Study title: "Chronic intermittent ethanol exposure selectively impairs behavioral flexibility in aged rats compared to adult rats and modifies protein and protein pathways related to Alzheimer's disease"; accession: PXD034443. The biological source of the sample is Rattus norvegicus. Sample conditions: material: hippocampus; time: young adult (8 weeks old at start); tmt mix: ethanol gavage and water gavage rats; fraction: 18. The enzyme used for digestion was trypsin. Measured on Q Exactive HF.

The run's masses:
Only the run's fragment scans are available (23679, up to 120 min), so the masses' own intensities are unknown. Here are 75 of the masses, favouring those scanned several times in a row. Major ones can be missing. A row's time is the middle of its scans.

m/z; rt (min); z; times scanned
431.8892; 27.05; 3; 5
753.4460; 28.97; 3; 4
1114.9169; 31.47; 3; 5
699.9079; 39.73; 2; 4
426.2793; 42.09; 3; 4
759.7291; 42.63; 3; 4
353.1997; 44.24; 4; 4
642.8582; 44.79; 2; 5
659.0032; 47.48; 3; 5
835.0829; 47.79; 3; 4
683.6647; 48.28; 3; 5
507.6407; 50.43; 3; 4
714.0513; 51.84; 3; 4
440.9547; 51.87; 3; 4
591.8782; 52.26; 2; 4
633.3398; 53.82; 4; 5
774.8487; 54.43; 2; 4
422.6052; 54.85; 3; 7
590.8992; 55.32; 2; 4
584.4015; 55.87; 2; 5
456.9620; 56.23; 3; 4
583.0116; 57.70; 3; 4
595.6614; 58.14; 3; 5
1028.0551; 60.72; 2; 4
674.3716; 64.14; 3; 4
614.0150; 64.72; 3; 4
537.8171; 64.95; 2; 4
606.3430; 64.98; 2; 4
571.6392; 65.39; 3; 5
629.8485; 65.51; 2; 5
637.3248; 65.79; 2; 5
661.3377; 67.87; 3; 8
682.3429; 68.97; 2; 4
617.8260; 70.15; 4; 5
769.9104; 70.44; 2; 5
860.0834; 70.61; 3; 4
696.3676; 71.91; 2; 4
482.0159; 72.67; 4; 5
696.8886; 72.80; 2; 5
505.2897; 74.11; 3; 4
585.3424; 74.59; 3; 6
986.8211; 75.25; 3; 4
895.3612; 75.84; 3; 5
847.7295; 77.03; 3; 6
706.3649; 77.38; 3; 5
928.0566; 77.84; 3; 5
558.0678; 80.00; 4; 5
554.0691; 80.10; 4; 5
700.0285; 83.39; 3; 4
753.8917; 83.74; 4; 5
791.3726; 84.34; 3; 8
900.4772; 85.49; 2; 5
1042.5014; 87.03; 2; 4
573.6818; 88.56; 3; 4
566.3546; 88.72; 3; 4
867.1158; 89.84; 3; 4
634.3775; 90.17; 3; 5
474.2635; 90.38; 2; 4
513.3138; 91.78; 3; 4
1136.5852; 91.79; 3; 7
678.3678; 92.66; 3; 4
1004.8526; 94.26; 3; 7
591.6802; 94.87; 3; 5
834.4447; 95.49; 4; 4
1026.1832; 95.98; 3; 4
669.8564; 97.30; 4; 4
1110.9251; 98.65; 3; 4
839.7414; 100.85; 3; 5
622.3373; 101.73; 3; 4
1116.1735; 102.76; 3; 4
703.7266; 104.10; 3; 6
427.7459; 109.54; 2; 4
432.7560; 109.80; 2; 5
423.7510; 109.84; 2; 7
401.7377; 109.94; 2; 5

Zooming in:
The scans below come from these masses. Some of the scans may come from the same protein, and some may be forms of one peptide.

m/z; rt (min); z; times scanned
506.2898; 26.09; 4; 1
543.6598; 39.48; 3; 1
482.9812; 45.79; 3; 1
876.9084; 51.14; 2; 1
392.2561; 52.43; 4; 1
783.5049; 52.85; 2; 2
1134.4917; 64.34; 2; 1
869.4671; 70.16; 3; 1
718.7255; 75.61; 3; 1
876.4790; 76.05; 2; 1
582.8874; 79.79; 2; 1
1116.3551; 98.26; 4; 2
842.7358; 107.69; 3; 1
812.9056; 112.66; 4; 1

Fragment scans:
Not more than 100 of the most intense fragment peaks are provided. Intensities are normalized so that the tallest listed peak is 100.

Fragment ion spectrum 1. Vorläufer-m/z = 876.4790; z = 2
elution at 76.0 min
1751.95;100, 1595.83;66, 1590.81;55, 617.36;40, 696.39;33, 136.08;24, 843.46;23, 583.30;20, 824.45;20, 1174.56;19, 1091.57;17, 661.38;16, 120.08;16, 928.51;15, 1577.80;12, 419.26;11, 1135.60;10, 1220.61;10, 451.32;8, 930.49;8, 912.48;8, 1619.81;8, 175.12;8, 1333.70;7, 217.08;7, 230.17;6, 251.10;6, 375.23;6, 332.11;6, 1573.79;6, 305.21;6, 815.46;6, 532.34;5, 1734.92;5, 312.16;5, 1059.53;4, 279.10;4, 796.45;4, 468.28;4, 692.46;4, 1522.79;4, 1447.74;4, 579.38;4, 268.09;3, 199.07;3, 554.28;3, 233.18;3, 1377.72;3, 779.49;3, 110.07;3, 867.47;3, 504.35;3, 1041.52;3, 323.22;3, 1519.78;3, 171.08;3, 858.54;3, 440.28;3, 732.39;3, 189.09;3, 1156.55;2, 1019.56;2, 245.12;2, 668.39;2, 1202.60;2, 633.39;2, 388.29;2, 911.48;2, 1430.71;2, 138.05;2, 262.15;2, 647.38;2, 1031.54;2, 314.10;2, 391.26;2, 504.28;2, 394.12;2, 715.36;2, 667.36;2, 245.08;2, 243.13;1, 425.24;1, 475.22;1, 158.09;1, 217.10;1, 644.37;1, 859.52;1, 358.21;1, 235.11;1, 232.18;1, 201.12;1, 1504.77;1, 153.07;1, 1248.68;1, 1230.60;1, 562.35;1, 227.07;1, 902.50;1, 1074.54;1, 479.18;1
Peptide call: (+304.21)-NIEYPVDLEISR, 0.99
Source protein: Ubiquitin carboxyl-terminal hydrolase 10 (Usp10, Q3KR59)
Matched peaks: 136.08 is Imm-Y, 158.09 is y1-NH3, 175.12 is y1, 245.12 is y2-NH3, 262.15 is y2, 305.21 is tag ion, 312.16 is internal PVD, 358.21 is y3-NH3, 375.23 is y3, 391.26 is a1, 419.26 is b1, 425.24 is internal PVDL, 475.22 is internal YPVD, 504.28 is y4, 504.35 is a2, 532.34 is b2, 554.28 is internal PVDLE, 617.36 is y5, 633.39 is a3, 661.38 is b3, 667.36 is internal PVDLEI, 715.36 is y6-NH3, 732.39 is y6, 796.45 is a4, 824.45 is b4, 867.47 is p-H2O++, 911.48 is y8-NH3, 928.51 is y8, 1074.54 is y9-NH3, 1091.57 is y9, 1135.60 is b7, 1202.60 is y10-H2O, 1220.61 is y10, 1248.68 is b8, 1333.70 is y11, 1377.72 is b9, 1751.95 is p

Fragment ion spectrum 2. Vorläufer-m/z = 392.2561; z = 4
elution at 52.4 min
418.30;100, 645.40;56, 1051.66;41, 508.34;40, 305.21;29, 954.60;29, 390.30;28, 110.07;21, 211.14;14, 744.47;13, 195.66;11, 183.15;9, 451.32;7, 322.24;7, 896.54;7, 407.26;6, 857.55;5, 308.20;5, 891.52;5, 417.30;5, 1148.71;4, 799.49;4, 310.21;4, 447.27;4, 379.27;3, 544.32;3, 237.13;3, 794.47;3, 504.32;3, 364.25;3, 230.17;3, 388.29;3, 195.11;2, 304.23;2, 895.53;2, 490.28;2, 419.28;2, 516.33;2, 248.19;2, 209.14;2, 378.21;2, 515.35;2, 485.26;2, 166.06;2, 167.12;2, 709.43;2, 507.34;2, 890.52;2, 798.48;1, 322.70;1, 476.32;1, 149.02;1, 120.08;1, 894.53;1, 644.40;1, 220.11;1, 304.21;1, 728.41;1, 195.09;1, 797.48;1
Peptide call: (+304.21)-IPPPLVHGK(+304.21), 0.99
Source protein: Creatine kinase U-type, mitochondrial (Ckmt1, P25809)
Matched peaks: 110.07 is Imm-H, 167.12 is internal PP-CO, 183.15 is internal PL-CO, 195.09 is internal HG, 195.11 is internal PP, 209.14 is internal VH-CO, 211.14 is internal PL, 237.13 is internal VH, 305.21 is tag ion, 308.20 is internal PPL, 310.21 is internal PLV, 390.30 is a1, 407.26 is internal PPLV, 418.30 is b1, 447.27 is internal PLVH, 451.32 is y1, 504.32 is internal PPPLV, 508.34 is y2, 515.35 is b2, 544.32 is internal PPLVH, 645.40 is y3, 744.47 is y4, 857.55 is y5, 954.60 is y6, 1051.66 is y7, 1148.71 is y8

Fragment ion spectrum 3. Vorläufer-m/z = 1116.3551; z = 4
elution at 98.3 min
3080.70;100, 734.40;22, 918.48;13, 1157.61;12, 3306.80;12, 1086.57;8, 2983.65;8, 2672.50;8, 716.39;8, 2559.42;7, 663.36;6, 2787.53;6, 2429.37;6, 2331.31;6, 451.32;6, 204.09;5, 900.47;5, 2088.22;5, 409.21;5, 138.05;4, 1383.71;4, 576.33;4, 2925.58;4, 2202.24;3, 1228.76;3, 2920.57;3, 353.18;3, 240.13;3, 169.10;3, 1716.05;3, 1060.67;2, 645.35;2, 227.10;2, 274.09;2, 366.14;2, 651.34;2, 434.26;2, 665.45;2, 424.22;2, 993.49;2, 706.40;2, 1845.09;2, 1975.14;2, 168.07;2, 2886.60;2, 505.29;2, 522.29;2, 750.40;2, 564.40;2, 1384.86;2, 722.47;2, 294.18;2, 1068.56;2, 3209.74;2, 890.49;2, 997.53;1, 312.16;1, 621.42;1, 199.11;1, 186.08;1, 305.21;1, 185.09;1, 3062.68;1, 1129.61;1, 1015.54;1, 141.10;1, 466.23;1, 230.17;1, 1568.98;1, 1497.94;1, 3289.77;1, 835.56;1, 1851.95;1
Peptide call: (+304.21)-EAASAPSPAAPEPPVDIEVQDLEEFALRPAPQGITIK(+304.21), 0.99
Source protein: Tubby protein homolog (Tub, O88808)
Matched peaks: 240.13 is internal PAA, 294.18 is internal PPV, 305.21 is tag ion, 312.16 is internal PVD, 353.18 is internal APSP, 409.21 is internal PPVD, 424.22 is internal PSPAA, 434.26 is b1, 451.32 is y1, 466.23 is internal PAAPE, 505.29 is b2, 522.29 is internal PPVDI, 564.40 is y2, 576.33 is b3, 645.35 is b4-H2O, 651.34 is internal PPVDIE, 663.36 is b4, 665.45 is y3, 706.40 is a5, 716.39 is b5-H2O, 734.40 is b5, 835.56 is y5, 890.49 is a7, 900.47 is b7-H2O, 918.48 is b7, 997.53 is b8-H2O, 1015.54 is b8, 1060.67 is y7, 1068.56 is b9-H2O, 1086.57 is b9, 1129.61 is a10, 1157.61 is b10, 1228.76 is y9, 1383.71 is b12, 1384.86 is y10, 1497.94 is y11, 1568.98 is y12, 1716.05 is y13, 1845.09 is y14, 2202.24 is y17, 2429.37 is y19, 3062.68 is y25-NH3

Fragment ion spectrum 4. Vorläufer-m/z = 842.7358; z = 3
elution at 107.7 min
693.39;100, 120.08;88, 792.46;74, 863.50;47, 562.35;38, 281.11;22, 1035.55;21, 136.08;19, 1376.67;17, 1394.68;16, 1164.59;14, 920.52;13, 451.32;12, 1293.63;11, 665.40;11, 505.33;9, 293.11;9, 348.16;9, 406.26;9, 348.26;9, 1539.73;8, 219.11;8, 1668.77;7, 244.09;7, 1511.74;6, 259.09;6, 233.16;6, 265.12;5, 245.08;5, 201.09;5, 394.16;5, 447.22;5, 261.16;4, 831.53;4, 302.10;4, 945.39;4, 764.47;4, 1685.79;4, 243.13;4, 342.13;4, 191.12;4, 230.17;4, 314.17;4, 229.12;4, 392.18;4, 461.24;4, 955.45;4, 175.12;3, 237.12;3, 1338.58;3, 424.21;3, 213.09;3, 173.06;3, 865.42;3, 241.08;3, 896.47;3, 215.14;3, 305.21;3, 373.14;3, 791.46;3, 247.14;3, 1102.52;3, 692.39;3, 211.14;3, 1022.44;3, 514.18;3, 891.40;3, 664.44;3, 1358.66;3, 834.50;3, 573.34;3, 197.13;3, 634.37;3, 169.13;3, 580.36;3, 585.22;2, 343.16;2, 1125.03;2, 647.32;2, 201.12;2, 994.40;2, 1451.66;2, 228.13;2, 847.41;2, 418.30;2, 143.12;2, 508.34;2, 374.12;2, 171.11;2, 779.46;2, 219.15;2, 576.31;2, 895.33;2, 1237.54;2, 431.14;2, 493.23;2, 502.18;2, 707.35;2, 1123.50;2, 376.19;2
Peptide call: (+304.21)-TVGMVAGDEETYEVFAELFD, 0.99
Source protein: Creatine kinase U-type, mitochondrial (Ckmt1, P25809)
Matched peaks: 120.08 is Imm-F, 136.08 is Imm-Y, 143.12 is internal VA-CO, 171.11 is internal VA, 173.06 is internal GD, 191.12 is internal FA-CO, 201.09 is internal AE, 201.12 is internal EV-CO, 215.14 is internal EL-CO, 219.11 is internal FA, 219.15 is internal VF-CO, 228.13 is internal VAG, 229.12 is internal EV, 233.16 is internal LF-CO, 237.12 is internal TY-CO, 241.08 is internal EE-H2O, 243.13 is internal EL, 244.09 is internal AGD, 245.08 is internal DE, 247.14 is internal VF, 259.09 is internal EE, 261.16 is internal LF, 265.12 is internal TY, 281.11 is y2, 293.11 is internal YE, 302.10 is internal GDE, 305.21 is tag ion, 314.17 is internal AEL, 343.16 is internal VAGD, 348.16 is internal FAE, 373.14 is internal AGDE, 374.12 is internal DEE, 376.19 is y3-H2O, 392.18 is internal YEV, 394.16 is internal ETY, 406.26 is b1, 431.14 is internal GDEE, 447.22 is internal EVFA, 461.24 is internal FAEL, 493.23 is internal TYEV, 505.33 is b2, 562.35 is b3, 665.40 is a4, 693.39 is b4, 764.47 is a5, 792.46 is b5, 863.50 is b6, 920.52 is b7, 1035.55 is b8, 1164.59 is b9, 1293.63 is b10, 1376.67 is b11-H2O, 1394.68 is b11, 1539.73 is b12-H2O, 1668.77 is b13-H2O

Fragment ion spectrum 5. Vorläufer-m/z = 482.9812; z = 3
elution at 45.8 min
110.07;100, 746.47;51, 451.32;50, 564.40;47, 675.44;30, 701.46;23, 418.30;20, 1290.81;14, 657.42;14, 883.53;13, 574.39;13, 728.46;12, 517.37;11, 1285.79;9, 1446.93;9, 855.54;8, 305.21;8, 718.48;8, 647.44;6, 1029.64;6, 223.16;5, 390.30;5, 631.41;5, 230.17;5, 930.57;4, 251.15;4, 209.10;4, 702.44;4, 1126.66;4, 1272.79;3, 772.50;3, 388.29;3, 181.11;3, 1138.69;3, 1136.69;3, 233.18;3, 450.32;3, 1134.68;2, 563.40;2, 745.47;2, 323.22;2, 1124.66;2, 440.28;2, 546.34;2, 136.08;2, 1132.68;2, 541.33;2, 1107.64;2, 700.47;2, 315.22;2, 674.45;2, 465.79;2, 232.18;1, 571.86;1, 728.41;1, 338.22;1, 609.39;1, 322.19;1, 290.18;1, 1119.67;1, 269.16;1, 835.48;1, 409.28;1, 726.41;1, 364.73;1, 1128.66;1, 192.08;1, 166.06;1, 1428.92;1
Peptide call: (+304.21)-LVGTAHLK(+304.21), 0.99
Source protein: Coiled-coil and C2 domain-containing protein 1B (Cc2d1b, Q5FVK6)
Matched peaks: 110.07 is Imm-H, 181.11 is internal AH-CO, 209.10 is internal AH, 223.16 is internal HL-CO, 251.15 is internal HL, 305.21 is tag ion, 322.19 is internal AHL, 390.30 is a1, 418.30 is b1, 451.32 is y1, 465.79 is y6++, 517.37 is b2, 564.40 is y2, 574.39 is b3, 647.44 is a4, 657.42 is b4-H2O, 675.44 is b4, 701.46 is y3, 718.48 is a5, 728.46 is b5-H2O, 746.47 is b5, 772.50 is y4, 855.54 is y5-H2O, 883.53 is b6, 930.57 is y6, 1029.64 is y7, 1446.93 is p

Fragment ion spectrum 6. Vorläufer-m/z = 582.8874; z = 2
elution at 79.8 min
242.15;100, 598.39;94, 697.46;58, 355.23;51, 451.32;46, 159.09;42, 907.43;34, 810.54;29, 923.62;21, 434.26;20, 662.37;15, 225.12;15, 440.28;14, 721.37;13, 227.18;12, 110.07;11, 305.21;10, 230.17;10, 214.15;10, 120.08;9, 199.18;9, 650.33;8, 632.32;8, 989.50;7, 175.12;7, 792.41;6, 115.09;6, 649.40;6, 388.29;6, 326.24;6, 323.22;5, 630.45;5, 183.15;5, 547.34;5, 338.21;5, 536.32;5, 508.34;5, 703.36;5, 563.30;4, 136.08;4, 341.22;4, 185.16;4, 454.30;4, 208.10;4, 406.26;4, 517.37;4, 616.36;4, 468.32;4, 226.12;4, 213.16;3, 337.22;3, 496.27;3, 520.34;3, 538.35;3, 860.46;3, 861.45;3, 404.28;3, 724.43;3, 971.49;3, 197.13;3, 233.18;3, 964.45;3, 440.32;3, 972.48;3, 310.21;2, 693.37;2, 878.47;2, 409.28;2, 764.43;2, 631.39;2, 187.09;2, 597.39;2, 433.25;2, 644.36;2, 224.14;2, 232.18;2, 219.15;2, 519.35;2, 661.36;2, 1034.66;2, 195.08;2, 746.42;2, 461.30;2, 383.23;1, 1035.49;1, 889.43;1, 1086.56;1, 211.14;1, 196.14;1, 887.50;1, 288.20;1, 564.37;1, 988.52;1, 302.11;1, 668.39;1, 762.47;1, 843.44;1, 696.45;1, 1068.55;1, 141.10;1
Peptide call: IQLLVFK(+304.21), 0.98
Source protein: Eukaryotic translation initiation factor 3 subunit L (Eif3l, A0A8I5ZLD0)
Matched peaks: 120.08 is Imm-F, 185.16 is internal LV-CO, 199.18 is internal LL-CO, 213.16 is internal LV, 214.15 is a2, 224.14 is b2-H2O, 225.12 is b2-NH3, 227.18 is internal LL, 242.15 is b2, 305.21 is tag ion, 326.24 is internal LLV, 337.22 is b3-H2O, 338.21 is b3-NH3, 355.23 is b3, 440.32 is a4, 451.32 is y1, 454.30 is internal QLLV, 468.32 is b4, 598.39 is y2, 697.46 is y3, 810.54 is y4, 923.62 is y5, 1034.66 is y6-NH3

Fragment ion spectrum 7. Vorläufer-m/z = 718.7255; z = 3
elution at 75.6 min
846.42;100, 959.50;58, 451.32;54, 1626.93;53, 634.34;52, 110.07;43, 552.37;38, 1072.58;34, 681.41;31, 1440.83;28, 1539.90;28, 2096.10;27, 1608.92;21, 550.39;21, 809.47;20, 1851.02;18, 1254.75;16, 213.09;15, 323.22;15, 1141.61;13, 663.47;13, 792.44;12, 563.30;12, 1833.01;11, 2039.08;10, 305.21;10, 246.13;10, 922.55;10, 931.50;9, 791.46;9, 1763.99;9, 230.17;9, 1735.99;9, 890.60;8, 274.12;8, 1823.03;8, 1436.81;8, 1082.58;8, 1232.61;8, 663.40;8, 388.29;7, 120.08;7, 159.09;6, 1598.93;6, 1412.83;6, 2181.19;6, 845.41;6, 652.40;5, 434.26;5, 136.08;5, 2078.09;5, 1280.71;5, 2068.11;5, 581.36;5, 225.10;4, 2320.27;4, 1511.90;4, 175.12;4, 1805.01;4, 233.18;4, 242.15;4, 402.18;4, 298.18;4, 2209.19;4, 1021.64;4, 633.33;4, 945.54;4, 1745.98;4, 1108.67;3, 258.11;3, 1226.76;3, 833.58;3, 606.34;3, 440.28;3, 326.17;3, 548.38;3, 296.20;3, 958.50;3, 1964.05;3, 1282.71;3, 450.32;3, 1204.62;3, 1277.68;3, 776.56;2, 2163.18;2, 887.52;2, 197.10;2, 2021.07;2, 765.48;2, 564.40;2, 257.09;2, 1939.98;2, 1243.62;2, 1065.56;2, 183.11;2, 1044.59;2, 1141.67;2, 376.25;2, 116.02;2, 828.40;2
Peptide call: (+304.21)-EEAPDILC(+57.02)LQETK(+304.21), 0.99
Source protein: DNA repair nuclease/redox regulator APEX1 (Apex1, P43138)
Matched peaks: 213.09 is internal PD, 242.15 is internal LQ, 246.13 is internal LC(+57.02)-CO, 258.11 is internal QE, 274.12 is internal LC(+57.02), 305.21 is tag ion, 326.17 is internal PDI, 402.18 is internal C(+57.02)LQ, 434.26 is b1, 451.32 is y1, 552.37 is y2, 563.30 is b2, 606.34 is a3, 634.34 is b3, 663.40 is y3-H2O, 681.41 is y3, 791.46 is y4-H2O, 792.44 is y4-NH3, 809.47 is y4, 828.40 is b5-H2O, 846.42 is b5, 922.55 is y5, 931.50 is a6, 959.50 is b6, 1044.59 is a7, 1065.56 is y6-NH3, 1072.58 is b7, 1082.58 is y6, 1204.62 is a8, 1232.61 is b8

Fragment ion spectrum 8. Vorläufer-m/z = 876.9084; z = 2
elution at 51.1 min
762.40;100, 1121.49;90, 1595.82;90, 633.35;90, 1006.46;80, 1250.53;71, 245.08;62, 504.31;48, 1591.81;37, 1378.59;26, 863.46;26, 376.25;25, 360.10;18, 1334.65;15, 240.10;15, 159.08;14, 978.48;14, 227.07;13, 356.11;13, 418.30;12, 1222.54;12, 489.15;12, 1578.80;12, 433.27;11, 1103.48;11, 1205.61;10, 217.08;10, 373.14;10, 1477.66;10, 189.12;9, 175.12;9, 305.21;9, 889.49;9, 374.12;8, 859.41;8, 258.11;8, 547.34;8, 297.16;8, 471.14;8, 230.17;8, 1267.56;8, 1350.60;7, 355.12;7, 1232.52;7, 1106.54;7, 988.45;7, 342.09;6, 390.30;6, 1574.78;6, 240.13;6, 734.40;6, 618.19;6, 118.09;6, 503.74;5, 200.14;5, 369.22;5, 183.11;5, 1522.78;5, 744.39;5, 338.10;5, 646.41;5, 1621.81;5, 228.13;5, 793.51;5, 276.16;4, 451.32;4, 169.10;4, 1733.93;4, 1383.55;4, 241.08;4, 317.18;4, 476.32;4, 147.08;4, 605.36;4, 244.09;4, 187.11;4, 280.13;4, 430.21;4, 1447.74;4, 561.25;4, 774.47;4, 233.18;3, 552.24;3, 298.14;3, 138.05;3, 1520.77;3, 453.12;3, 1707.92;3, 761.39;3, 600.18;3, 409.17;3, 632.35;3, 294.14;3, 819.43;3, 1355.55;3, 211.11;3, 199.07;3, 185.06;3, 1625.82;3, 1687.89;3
Peptide call: (+304.21)-AGAEEDEDEQVSAV, 0.99
Source protein: Rap guanine nucleotide exchange factor 2 (Rapgef2, F1M386)
Matched peaks: 118.09 is y1, 159.08 is internal SA, 169.10 is internal VS-H2O, 187.11 is internal VS, 189.12 is y2, 200.14 is internal QV-CO, 217.08 is internal ED-CO, 227.07 is internal ED-H2O, 228.13 is internal QV, 240.10 is internal EQ-H2O, 245.08 is internal ED, 258.11 is internal EQ, 276.16 is y3, 305.21 is tag ion, 342.09 is internal DED-H2O, 355.12 is internal DEQ-H2O, 356.11 is internal EED-H2O, 360.10 is internal DED, 373.14 is internal DEQ, 374.12 is internal EED, 376.25 is b1, 433.27 is b2, 476.32 is a3, 489.15 is internal EDED, 504.31 is b3, 605.36 is a4, 633.35 is b4, 734.40 is a5, 744.39 is b5-H2O, 762.40 is b5, 859.41 is b6-H2O, 978.48 is a7, 988.45 is b7-H2O, 1006.46 is b7, 1103.48 is b8-H2O, 1121.49 is b8, 1222.54 is a9, 1232.52 is b9-H2O, 1250.53 is b9, 1350.60 is a10, 1378.59 is b10, 1477.66 is b11

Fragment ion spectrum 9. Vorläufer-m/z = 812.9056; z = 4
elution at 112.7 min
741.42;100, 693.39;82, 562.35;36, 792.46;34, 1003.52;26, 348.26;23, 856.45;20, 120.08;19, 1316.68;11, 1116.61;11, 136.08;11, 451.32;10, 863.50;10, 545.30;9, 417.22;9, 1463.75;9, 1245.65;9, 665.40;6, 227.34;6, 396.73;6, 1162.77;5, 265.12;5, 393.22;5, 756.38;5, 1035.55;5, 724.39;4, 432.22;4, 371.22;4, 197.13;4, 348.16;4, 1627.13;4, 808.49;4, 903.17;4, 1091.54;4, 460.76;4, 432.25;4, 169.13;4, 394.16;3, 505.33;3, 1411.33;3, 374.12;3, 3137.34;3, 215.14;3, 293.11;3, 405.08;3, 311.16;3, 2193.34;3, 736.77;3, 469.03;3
Against scan 4, the neutral mass is about 722.41 Da heavier. Recurring here: that scan's b2, b3, b4, b5, b6 and b8. Moved by the same mass: scan 4's y2 to 1003.52 (y8 here).
Peptide call: (+304.21)-TVGMVAGDEETYEVFAELFDPVIQER, 0.99
Source protein: Creatine kinase U-type, mitochondrial (Ckmt1, P25809)
Matched peaks: 120.08 is Imm-F, 136.08 is Imm-Y, 169.13 is internal PV-CO, 197.13 is internal PV, 265.12 is internal TY, 293.11 is internal YE, 348.16 is internal FAE, 371.22 is y6++, 374.12 is internal DEE, 394.16 is internal ETY, 432.22 is y3, 505.33 is b2, 545.30 is y4, 562.35 is b3, 665.40 is a4, 693.39 is b4, 724.39 is y6-NH3, 741.42 is y6, 792.46 is b5, 856.45 is y7, 863.50 is b6, 1003.52 is y8, 1035.55 is b8, 1116.61 is y9, 1245.65 is y10, 1316.68 is y11, 1463.75 is y12

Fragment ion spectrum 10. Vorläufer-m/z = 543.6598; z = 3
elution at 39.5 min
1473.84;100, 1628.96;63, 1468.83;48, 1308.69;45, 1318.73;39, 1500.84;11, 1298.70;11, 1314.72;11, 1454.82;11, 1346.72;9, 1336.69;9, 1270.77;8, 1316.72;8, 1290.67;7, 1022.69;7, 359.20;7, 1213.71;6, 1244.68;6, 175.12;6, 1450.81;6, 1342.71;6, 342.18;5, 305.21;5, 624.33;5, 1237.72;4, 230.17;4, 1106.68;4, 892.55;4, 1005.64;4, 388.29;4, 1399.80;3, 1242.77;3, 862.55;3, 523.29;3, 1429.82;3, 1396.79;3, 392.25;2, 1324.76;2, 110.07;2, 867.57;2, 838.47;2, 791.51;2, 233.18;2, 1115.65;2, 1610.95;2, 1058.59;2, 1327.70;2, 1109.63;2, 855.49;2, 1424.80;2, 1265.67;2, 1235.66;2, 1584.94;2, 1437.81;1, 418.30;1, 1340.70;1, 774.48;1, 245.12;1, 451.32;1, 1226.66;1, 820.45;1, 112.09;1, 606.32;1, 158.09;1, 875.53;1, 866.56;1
Peptide call: (+304.21)-SMTLTK(+304.21)PSR, 0.90
Source protein: Rap guanine nucleotide exchange factor 2 (Rapgef2, F1M386)
Matched peaks: 112.09 is Imm-R-NH3, 158.09 is y1-NH3, 175.12 is y1, 245.12 is y2-NH3, 305.21 is tag ion, 342.18 is y3-NH3, 359.20 is y3, 392.25 is b1, 523.29 is b2, 606.32 is b3-H2O, 624.33 is b3, 774.48 is y4-NH3, 791.51 is y4, 820.45 is b5-H2O, 838.47 is b5, 875.53 is y5-NH3, 892.55 is y5, 1005.64 is y6, 1106.68 is y7, 1237.72 is y8, 1242.77 is a6, 1270.77 is b6, 1628.96 is p

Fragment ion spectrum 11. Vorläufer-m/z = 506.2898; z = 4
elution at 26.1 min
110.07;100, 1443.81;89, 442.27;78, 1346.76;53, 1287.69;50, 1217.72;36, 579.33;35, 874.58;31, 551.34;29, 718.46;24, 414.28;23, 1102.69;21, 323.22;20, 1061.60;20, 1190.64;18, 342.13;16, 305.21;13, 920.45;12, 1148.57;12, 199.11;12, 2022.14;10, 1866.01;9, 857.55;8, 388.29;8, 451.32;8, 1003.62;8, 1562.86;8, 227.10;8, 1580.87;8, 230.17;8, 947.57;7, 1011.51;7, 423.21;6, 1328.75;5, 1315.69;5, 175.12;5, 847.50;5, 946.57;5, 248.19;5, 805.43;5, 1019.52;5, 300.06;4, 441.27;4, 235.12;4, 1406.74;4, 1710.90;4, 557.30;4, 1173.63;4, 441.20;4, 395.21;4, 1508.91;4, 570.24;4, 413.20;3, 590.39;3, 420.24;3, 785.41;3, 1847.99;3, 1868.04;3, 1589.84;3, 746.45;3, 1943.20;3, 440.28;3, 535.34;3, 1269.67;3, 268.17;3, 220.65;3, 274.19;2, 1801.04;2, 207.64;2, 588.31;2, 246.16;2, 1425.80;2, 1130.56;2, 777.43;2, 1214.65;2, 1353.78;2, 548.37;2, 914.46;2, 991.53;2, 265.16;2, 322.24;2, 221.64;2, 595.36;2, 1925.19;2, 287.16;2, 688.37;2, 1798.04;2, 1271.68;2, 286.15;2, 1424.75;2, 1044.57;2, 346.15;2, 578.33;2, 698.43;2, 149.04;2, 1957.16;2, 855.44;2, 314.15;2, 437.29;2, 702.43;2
Peptide call: (+304.21)-HHPEDVEPAVRK(+304.21), 0.99
Source protein: Aldo-keto reductase family 1 member A1 (Akr1a1, P51635)
Matched peaks: 110.07 is Imm-H, 199.11 is internal PE-CO, 221.64 is b1++, 227.10 is internal PE, 235.12 is internal HP, 305.21 is tag ion, 342.13 is internal PED, 414.28 is a1, 441.20 is internal PEDV, 442.27 is b1, 451.32 is y1, 551.34 is a2, 570.24 is internal PEDVE, 579.33 is b2, 590.39 is y2-NH3, 777.43 is a4, 805.43 is b4, 857.55 is y5-NH3, 874.58 is y5, 920.45 is b5, 991.53 is a6, 1003.62 is y6, 1019.52 is b6, 1102.69 is y7, 1130.56 is b7-H2O, 1148.57 is b7, 1217.72 is y8, 1328.75 is y9-H2O, 1346.76 is y9, 1425.80 is y10-H2O, 1443.81 is y10, 1562.86 is y11-H2O, 1580.87 is y11, 2022.14 is p

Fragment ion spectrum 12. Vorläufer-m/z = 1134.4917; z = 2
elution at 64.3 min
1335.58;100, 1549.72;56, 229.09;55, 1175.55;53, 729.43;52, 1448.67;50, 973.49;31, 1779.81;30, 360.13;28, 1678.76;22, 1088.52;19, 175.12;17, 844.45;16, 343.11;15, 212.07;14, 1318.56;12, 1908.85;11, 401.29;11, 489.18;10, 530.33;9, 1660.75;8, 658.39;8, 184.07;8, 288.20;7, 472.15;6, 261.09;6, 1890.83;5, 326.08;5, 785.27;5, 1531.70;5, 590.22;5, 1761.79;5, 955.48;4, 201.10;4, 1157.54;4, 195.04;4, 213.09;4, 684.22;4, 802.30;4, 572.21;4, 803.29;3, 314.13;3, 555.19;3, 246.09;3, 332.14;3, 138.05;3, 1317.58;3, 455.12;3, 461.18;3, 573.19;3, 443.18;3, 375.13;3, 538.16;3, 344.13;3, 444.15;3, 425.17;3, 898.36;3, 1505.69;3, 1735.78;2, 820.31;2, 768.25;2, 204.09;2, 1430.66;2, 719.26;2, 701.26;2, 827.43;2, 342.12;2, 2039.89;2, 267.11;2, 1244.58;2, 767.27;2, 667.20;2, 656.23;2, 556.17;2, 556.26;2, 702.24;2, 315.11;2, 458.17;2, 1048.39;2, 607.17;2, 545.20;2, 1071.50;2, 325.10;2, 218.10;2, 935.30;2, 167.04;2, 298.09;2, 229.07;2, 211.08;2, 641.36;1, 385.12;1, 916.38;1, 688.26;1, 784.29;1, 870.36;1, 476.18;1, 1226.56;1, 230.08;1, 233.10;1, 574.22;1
Peptide call: NNMETETLC(+57.02)SDEDAQELLR, 0.99
Source protein: Rap guanine nucleotide exchange factor 2 (Rapgef2, F1M386)
Matched peaks: 175.12 is y1, 201.10 is a2, 211.08 is b2-H2O, 212.07 is b2-NH3, 218.10 is internal NM-CO, 229.09 is b2, 233.10 is internal ME-CO, 246.09 is internal NM, 261.09 is internal ME, 288.20 is y2, 332.14 is a3, 342.12 is b3-H2O, 343.11 is b3-NH3, 360.13 is b3, 375.13 is internal NME, 401.29 is y3, 461.18 is a4, 472.15 is b4-NH3, 476.18 is internal NMET, 489.18 is b4, 530.33 is y4, 572.21 is b5-H2O, 573.19 is b5-NH3, 590.22 is b5, 641.36 is y5-NH3, 658.39 is y5, 701.26 is b6-H2O, 702.24 is b6-NH3, 719.26 is b6, 729.43 is y6, 802.30 is b7-H2O, 803.29 is b7-NH3, 820.31 is b7, 827.43 is y7-NH3, 844.45 is y7, 916.38 is b8-NH3, 955.48 is y8-H2O, 973.49 is y8, 1071.50 is y9-NH3, 1088.52 is y9, 1157.54 is y10-H2O, 1175.55 is y10, 1317.58 is y11-H2O, 1318.56 is y11-NH3, 1335.58 is y11, 1430.66 is y12-H2O, 1448.67 is y12, 1531.70 is y13-H2O, 1549.72 is y13, 1660.75 is y14-H2O, 1678.76 is y14, 1761.79 is y15-H2O, 1779.81 is y15, 1890.83 is y16-H2O, 1908.85 is y16, 2039.89 is y17

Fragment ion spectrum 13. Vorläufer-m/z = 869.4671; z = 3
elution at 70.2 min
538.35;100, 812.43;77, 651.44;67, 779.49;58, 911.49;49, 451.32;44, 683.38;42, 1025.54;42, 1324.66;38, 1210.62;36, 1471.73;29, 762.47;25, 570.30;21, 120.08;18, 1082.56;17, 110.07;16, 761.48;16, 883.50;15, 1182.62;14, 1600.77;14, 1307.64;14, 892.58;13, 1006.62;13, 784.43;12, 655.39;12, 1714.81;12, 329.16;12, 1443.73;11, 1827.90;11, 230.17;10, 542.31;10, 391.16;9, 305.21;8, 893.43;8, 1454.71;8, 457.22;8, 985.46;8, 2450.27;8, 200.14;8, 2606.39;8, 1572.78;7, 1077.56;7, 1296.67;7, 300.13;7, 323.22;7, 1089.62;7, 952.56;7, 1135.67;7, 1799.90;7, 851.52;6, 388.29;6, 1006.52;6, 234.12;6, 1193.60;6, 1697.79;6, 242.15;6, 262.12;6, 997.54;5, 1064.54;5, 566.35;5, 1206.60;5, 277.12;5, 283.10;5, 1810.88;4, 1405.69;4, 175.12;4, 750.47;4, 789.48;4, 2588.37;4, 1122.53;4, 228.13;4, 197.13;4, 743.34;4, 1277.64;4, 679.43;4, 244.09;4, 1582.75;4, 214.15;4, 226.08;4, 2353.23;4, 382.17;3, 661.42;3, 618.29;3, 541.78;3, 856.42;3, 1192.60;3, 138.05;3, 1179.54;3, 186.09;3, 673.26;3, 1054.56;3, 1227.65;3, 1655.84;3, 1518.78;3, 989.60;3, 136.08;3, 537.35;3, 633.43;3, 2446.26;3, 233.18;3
Peptide call: RGDQILEVNGQNFENIQLSK(+304.21), 0.99
Source protein: Rap guanine nucleotide exchange factor 2 (Rapgef2, F1M386)
Matched peaks: 120.08 is Imm-F, 186.09 is internal GQ, 200.14 is internal NI-CO, 214.15 is internal QI-CO, 228.13 is internal NI, 234.12 is internal NF-CO, 242.15 is internal QI, 244.09 is internal DQ, 262.12 is internal NF, 277.12 is internal FE, 300.13 is internal NGQ, 305.21 is tag ion, 329.16 is b3, 391.16 is internal NFE, 451.32 is y1, 457.22 is b4, 538.35 is y2, 541.78 is b10++, 542.31 is a5, 570.30 is b5, 633.43 is y3-H2O, 651.44 is y3, 655.39 is a6, 683.38 is b6, 761.48 is y4-H2O, 762.47 is y4-NH3, 779.49 is y4, 784.43 is a7, 812.43 is b7, 883.50 is a8, 892.58 is y5, 911.49 is b8, 989.60 is y6-NH3, 997.54 is a9, 1006.62 is y6, 1025.54 is b9, 1054.56 is a10, 1064.54 is b10-H2O, 1082.56 is b10, 1135.67 is y7, 1182.62 is a11, 1192.60 is b11-H2O, 1193.60 is b11-NH3, 1210.62 is b11, 1296.67 is a12, 1307.64 is b12-NH3, 1324.66 is b12, 1443.73 is a13, 1454.71 is b13-NH3, 1471.73 is b13, 1572.78 is a14, 1582.75 is b14-H2O, 1600.77 is b14, 1697.79 is b15-NH3, 1714.81 is b15, 1799.90 is a16, 1810.88 is b16-NH3, 1827.90 is b16, 2450.27 is y19, 2606.39 is p

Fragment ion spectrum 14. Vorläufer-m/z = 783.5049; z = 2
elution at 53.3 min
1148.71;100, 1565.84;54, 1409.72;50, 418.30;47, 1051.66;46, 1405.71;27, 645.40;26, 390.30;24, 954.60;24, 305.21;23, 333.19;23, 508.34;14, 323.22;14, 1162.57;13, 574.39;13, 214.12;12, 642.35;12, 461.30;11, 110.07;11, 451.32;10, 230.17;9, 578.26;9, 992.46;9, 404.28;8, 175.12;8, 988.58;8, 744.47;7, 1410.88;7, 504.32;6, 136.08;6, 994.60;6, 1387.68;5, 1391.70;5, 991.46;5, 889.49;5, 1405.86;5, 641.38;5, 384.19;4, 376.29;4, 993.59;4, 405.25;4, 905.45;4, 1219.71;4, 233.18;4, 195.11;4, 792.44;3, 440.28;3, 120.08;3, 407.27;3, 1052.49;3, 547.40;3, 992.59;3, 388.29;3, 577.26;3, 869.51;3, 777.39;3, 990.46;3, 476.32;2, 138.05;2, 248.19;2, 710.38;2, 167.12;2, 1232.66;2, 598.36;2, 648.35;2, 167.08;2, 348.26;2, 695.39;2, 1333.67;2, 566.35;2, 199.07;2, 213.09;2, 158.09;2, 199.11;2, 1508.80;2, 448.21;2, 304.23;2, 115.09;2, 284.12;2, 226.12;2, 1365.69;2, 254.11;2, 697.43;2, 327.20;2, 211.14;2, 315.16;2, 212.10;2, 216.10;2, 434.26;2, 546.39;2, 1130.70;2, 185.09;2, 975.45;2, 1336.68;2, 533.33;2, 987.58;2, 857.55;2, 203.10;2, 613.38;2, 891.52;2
Same neutral mass as scan 2, in a different charge state. The peaks in common include that scan's y1, y2, y3, y4, y5, y6, y7 and y8.
Peptide call: (+304.21)-IPPPLVHGK(+304.21), 0.99
Source protein: Creatine kinase U-type, mitochondrial (Ckmt1, P25809)
Matched peaks: 110.07 is Imm-H, 305.21 is tag ion, 390.30 is a1, 405.25 is internal PPPL, 407.27 is internal PPLV, 418.30 is b1, 451.32 is y1, 504.32 is internal PPPLV, 508.34 is y2, 566.35 is y8-NH3++, 641.38 is internal PPPLVH, 645.40 is y3, 744.47 is y4, 857.55 is y5, 954.60 is y6, 1051.66 is y7, 1148.71 is y8

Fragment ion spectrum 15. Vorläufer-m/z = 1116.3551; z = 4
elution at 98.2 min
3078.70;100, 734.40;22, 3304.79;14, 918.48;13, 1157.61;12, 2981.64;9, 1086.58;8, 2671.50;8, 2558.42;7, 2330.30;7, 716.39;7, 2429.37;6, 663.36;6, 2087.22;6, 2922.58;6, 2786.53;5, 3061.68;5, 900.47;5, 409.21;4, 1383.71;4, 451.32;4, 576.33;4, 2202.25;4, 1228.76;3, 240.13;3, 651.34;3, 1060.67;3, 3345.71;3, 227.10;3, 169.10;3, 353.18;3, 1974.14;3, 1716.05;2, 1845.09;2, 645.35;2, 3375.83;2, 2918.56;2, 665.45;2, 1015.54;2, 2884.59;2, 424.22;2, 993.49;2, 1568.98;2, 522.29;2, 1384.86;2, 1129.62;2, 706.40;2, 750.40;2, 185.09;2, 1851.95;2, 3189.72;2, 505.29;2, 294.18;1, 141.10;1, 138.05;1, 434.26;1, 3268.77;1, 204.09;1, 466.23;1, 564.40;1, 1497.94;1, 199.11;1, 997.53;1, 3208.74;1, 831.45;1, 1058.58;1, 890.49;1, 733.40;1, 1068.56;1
The same precursor as scan 3 and at about the same time. Shared peaks include scan 3's y9, y10, y11, y12, y13, y14, y17 and y19.
Peptide call: (+304.21)-EAASAPSPAAPEPPVDIEVQDLEEFALRPAPQGITIK(+304.21), 0.99
Source protein: Tubby protein homolog (Tub, O88808)
Matched peaks: 141.10 is internal AP-CO, 169.10 is internal AP, 185.09 is internal PS, 199.11 is internal PE-CO, 227.10 is internal PE, 240.13 is internal PAA, 294.18 is internal PPV, 353.18 is internal APSP, 409.21 is internal PPVD, 424.22 is internal PSPAA, 434.26 is b1, 451.32 is y1, 466.23 is internal PAAPE, 505.29 is b2, 522.29 is internal PPVDI, 564.40 is y2, 576.33 is b3, 645.35 is b4-H2O, 651.34 is internal PPVDIE, 663.36 is b4, 665.45 is y3, 706.40 is a5, 716.39 is b5-H2O, 734.40 is b5, 831.45 is b6, 890.49 is a7, 900.47 is b7-H2O, 918.48 is b7, 997.53 is b8-H2O, 1015.54 is b8, 1058.58 is a9, 1060.67 is y7, 1068.56 is b9-H2O, 1086.58 is b9, 1129.62 is a10, 1157.61 is b10, 1228.76 is y9, 1383.71 is b12, 1384.86 is y10, 1497.94 is y11, 1568.98 is y12, 1716.05 is y13, 1845.09 is y14, 1974.14 is y15, 2087.22 is y16, 2202.25 is y17, 2330.30 is y18, 2429.37 is y19, 2558.42 is y20, 2671.50 is y21, 2786.53 is y22, 3061.68 is y25-H2O, 3208.74 is y26

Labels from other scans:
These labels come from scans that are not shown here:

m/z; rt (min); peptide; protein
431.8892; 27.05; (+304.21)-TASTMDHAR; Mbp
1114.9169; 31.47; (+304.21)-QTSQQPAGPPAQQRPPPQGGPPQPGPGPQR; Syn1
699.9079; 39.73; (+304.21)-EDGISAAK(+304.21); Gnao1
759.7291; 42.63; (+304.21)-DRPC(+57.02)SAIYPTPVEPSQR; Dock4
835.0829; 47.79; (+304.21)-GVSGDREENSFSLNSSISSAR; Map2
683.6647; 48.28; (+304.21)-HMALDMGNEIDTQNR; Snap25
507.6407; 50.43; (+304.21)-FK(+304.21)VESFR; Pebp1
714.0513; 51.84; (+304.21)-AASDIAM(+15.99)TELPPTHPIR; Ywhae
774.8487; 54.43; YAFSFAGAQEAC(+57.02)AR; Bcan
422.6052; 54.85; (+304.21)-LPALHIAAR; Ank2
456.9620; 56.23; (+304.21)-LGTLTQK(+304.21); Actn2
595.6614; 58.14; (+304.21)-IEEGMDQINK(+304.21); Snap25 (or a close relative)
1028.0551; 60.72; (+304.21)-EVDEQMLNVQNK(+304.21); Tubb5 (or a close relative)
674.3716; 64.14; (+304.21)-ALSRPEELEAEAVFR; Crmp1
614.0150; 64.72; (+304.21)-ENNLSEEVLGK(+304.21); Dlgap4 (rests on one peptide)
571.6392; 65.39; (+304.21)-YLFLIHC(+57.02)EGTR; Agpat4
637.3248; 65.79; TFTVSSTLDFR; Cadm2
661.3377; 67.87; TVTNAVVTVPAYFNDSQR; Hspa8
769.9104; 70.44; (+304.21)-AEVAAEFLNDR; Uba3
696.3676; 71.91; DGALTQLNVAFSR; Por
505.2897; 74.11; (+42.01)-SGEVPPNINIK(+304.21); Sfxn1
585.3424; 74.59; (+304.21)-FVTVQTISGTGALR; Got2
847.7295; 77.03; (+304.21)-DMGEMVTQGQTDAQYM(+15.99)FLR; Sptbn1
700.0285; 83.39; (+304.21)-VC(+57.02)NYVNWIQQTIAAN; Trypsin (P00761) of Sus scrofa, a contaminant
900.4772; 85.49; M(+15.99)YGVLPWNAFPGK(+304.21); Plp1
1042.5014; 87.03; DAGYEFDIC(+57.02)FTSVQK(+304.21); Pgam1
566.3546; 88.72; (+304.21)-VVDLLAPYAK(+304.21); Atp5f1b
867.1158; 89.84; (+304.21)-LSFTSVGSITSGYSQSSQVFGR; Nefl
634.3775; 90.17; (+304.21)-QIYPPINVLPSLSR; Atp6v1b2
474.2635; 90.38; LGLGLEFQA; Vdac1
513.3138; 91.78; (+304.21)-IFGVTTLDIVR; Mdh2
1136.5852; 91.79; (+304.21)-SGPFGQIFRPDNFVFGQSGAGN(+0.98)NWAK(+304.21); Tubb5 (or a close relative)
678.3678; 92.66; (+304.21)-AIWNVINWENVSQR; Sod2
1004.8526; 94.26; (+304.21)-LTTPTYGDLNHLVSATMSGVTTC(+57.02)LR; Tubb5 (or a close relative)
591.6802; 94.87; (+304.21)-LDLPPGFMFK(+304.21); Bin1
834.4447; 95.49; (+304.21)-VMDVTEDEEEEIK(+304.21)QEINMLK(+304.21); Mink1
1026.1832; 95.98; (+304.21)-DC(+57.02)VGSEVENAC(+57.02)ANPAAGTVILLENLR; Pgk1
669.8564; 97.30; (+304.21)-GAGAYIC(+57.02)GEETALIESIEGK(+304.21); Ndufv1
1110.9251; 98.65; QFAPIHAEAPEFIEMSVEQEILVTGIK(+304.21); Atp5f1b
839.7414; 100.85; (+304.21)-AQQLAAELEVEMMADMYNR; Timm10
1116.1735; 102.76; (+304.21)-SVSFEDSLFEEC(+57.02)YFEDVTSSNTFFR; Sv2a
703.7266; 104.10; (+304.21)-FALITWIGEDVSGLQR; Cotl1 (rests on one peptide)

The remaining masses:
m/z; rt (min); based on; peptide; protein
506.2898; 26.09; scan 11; (+304.21)-HHPEDVEPAVRK(+304.21); Akr1a1
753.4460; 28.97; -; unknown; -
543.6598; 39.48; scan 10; (+304.21)-SMTLTK(+304.21)PSR; Rapgef2
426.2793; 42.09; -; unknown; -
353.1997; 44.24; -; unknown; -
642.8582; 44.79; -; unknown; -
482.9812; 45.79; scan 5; (+304.21)-LVGTAHLK(+304.21); Cc2d1b
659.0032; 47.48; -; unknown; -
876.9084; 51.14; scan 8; (+304.21)-AGAEEDEDEQVSAV; Rapgef2
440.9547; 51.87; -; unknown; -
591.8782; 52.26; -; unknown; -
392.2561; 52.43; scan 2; (+304.21)-IPPPLVHGK(+304.21); Ckmt1
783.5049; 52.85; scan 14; (+304.21)-IPPPLVHGK(+304.21); Ckmt1
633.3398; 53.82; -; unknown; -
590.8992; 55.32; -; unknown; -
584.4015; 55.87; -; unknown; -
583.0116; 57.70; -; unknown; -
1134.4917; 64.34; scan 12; NNMETETLC(+57.02)SDEDAQELLR; Rapgef2
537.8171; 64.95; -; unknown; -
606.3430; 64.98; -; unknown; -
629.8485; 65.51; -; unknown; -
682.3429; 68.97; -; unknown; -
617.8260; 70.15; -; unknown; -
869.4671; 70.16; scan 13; RGDQILEVNGQNFENIQLSK(+304.21); Rapgef2
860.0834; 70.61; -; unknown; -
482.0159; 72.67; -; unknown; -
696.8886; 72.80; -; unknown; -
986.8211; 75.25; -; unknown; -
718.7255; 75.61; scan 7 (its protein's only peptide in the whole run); (+304.21)-EEAPDILC(+57.02)LQETK(+304.21); Apex1 (rests on one peptide)
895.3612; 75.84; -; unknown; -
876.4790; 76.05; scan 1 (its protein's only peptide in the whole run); (+304.21)-NIEYPVDLEISR; Usp10 (rests on one peptide)
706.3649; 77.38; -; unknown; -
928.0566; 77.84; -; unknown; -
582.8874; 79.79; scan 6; IQLLVFK(+304.21); Eif3l
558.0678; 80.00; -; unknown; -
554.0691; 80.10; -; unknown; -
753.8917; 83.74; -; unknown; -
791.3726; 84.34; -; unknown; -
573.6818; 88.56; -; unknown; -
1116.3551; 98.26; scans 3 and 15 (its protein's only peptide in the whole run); (+304.21)-EAASAPSPAAPEPPVDIEVQDLEEFALRPAPQGITIK(+304.21); Tub (rests on one peptide)
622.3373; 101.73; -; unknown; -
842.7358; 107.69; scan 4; (+304.21)-TVGMVAGDEETYEVFAELFD; Ckmt1
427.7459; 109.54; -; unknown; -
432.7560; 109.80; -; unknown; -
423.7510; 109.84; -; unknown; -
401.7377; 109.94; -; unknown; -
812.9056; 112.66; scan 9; (+304.21)-TVGMVAGDEETYEVFAELFDPVIQER; Ckmt1

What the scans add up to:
- Scans 2, 4, 9 and 14: 3 peptides of Creatine kinase U-type, mitochondrial (Ckmt1, P25809). These scans cover residues 105-130 and 409-417 of its 418 residues.
- Scans 8, 10, 12 and 13: 4 peptides of Rap guanine nucleotide exchange factor 2 (Rapgef2, F1M386). These scans cover residues 385-393, 429-448, 689-707 and 1483-1496 of its 1496 residues.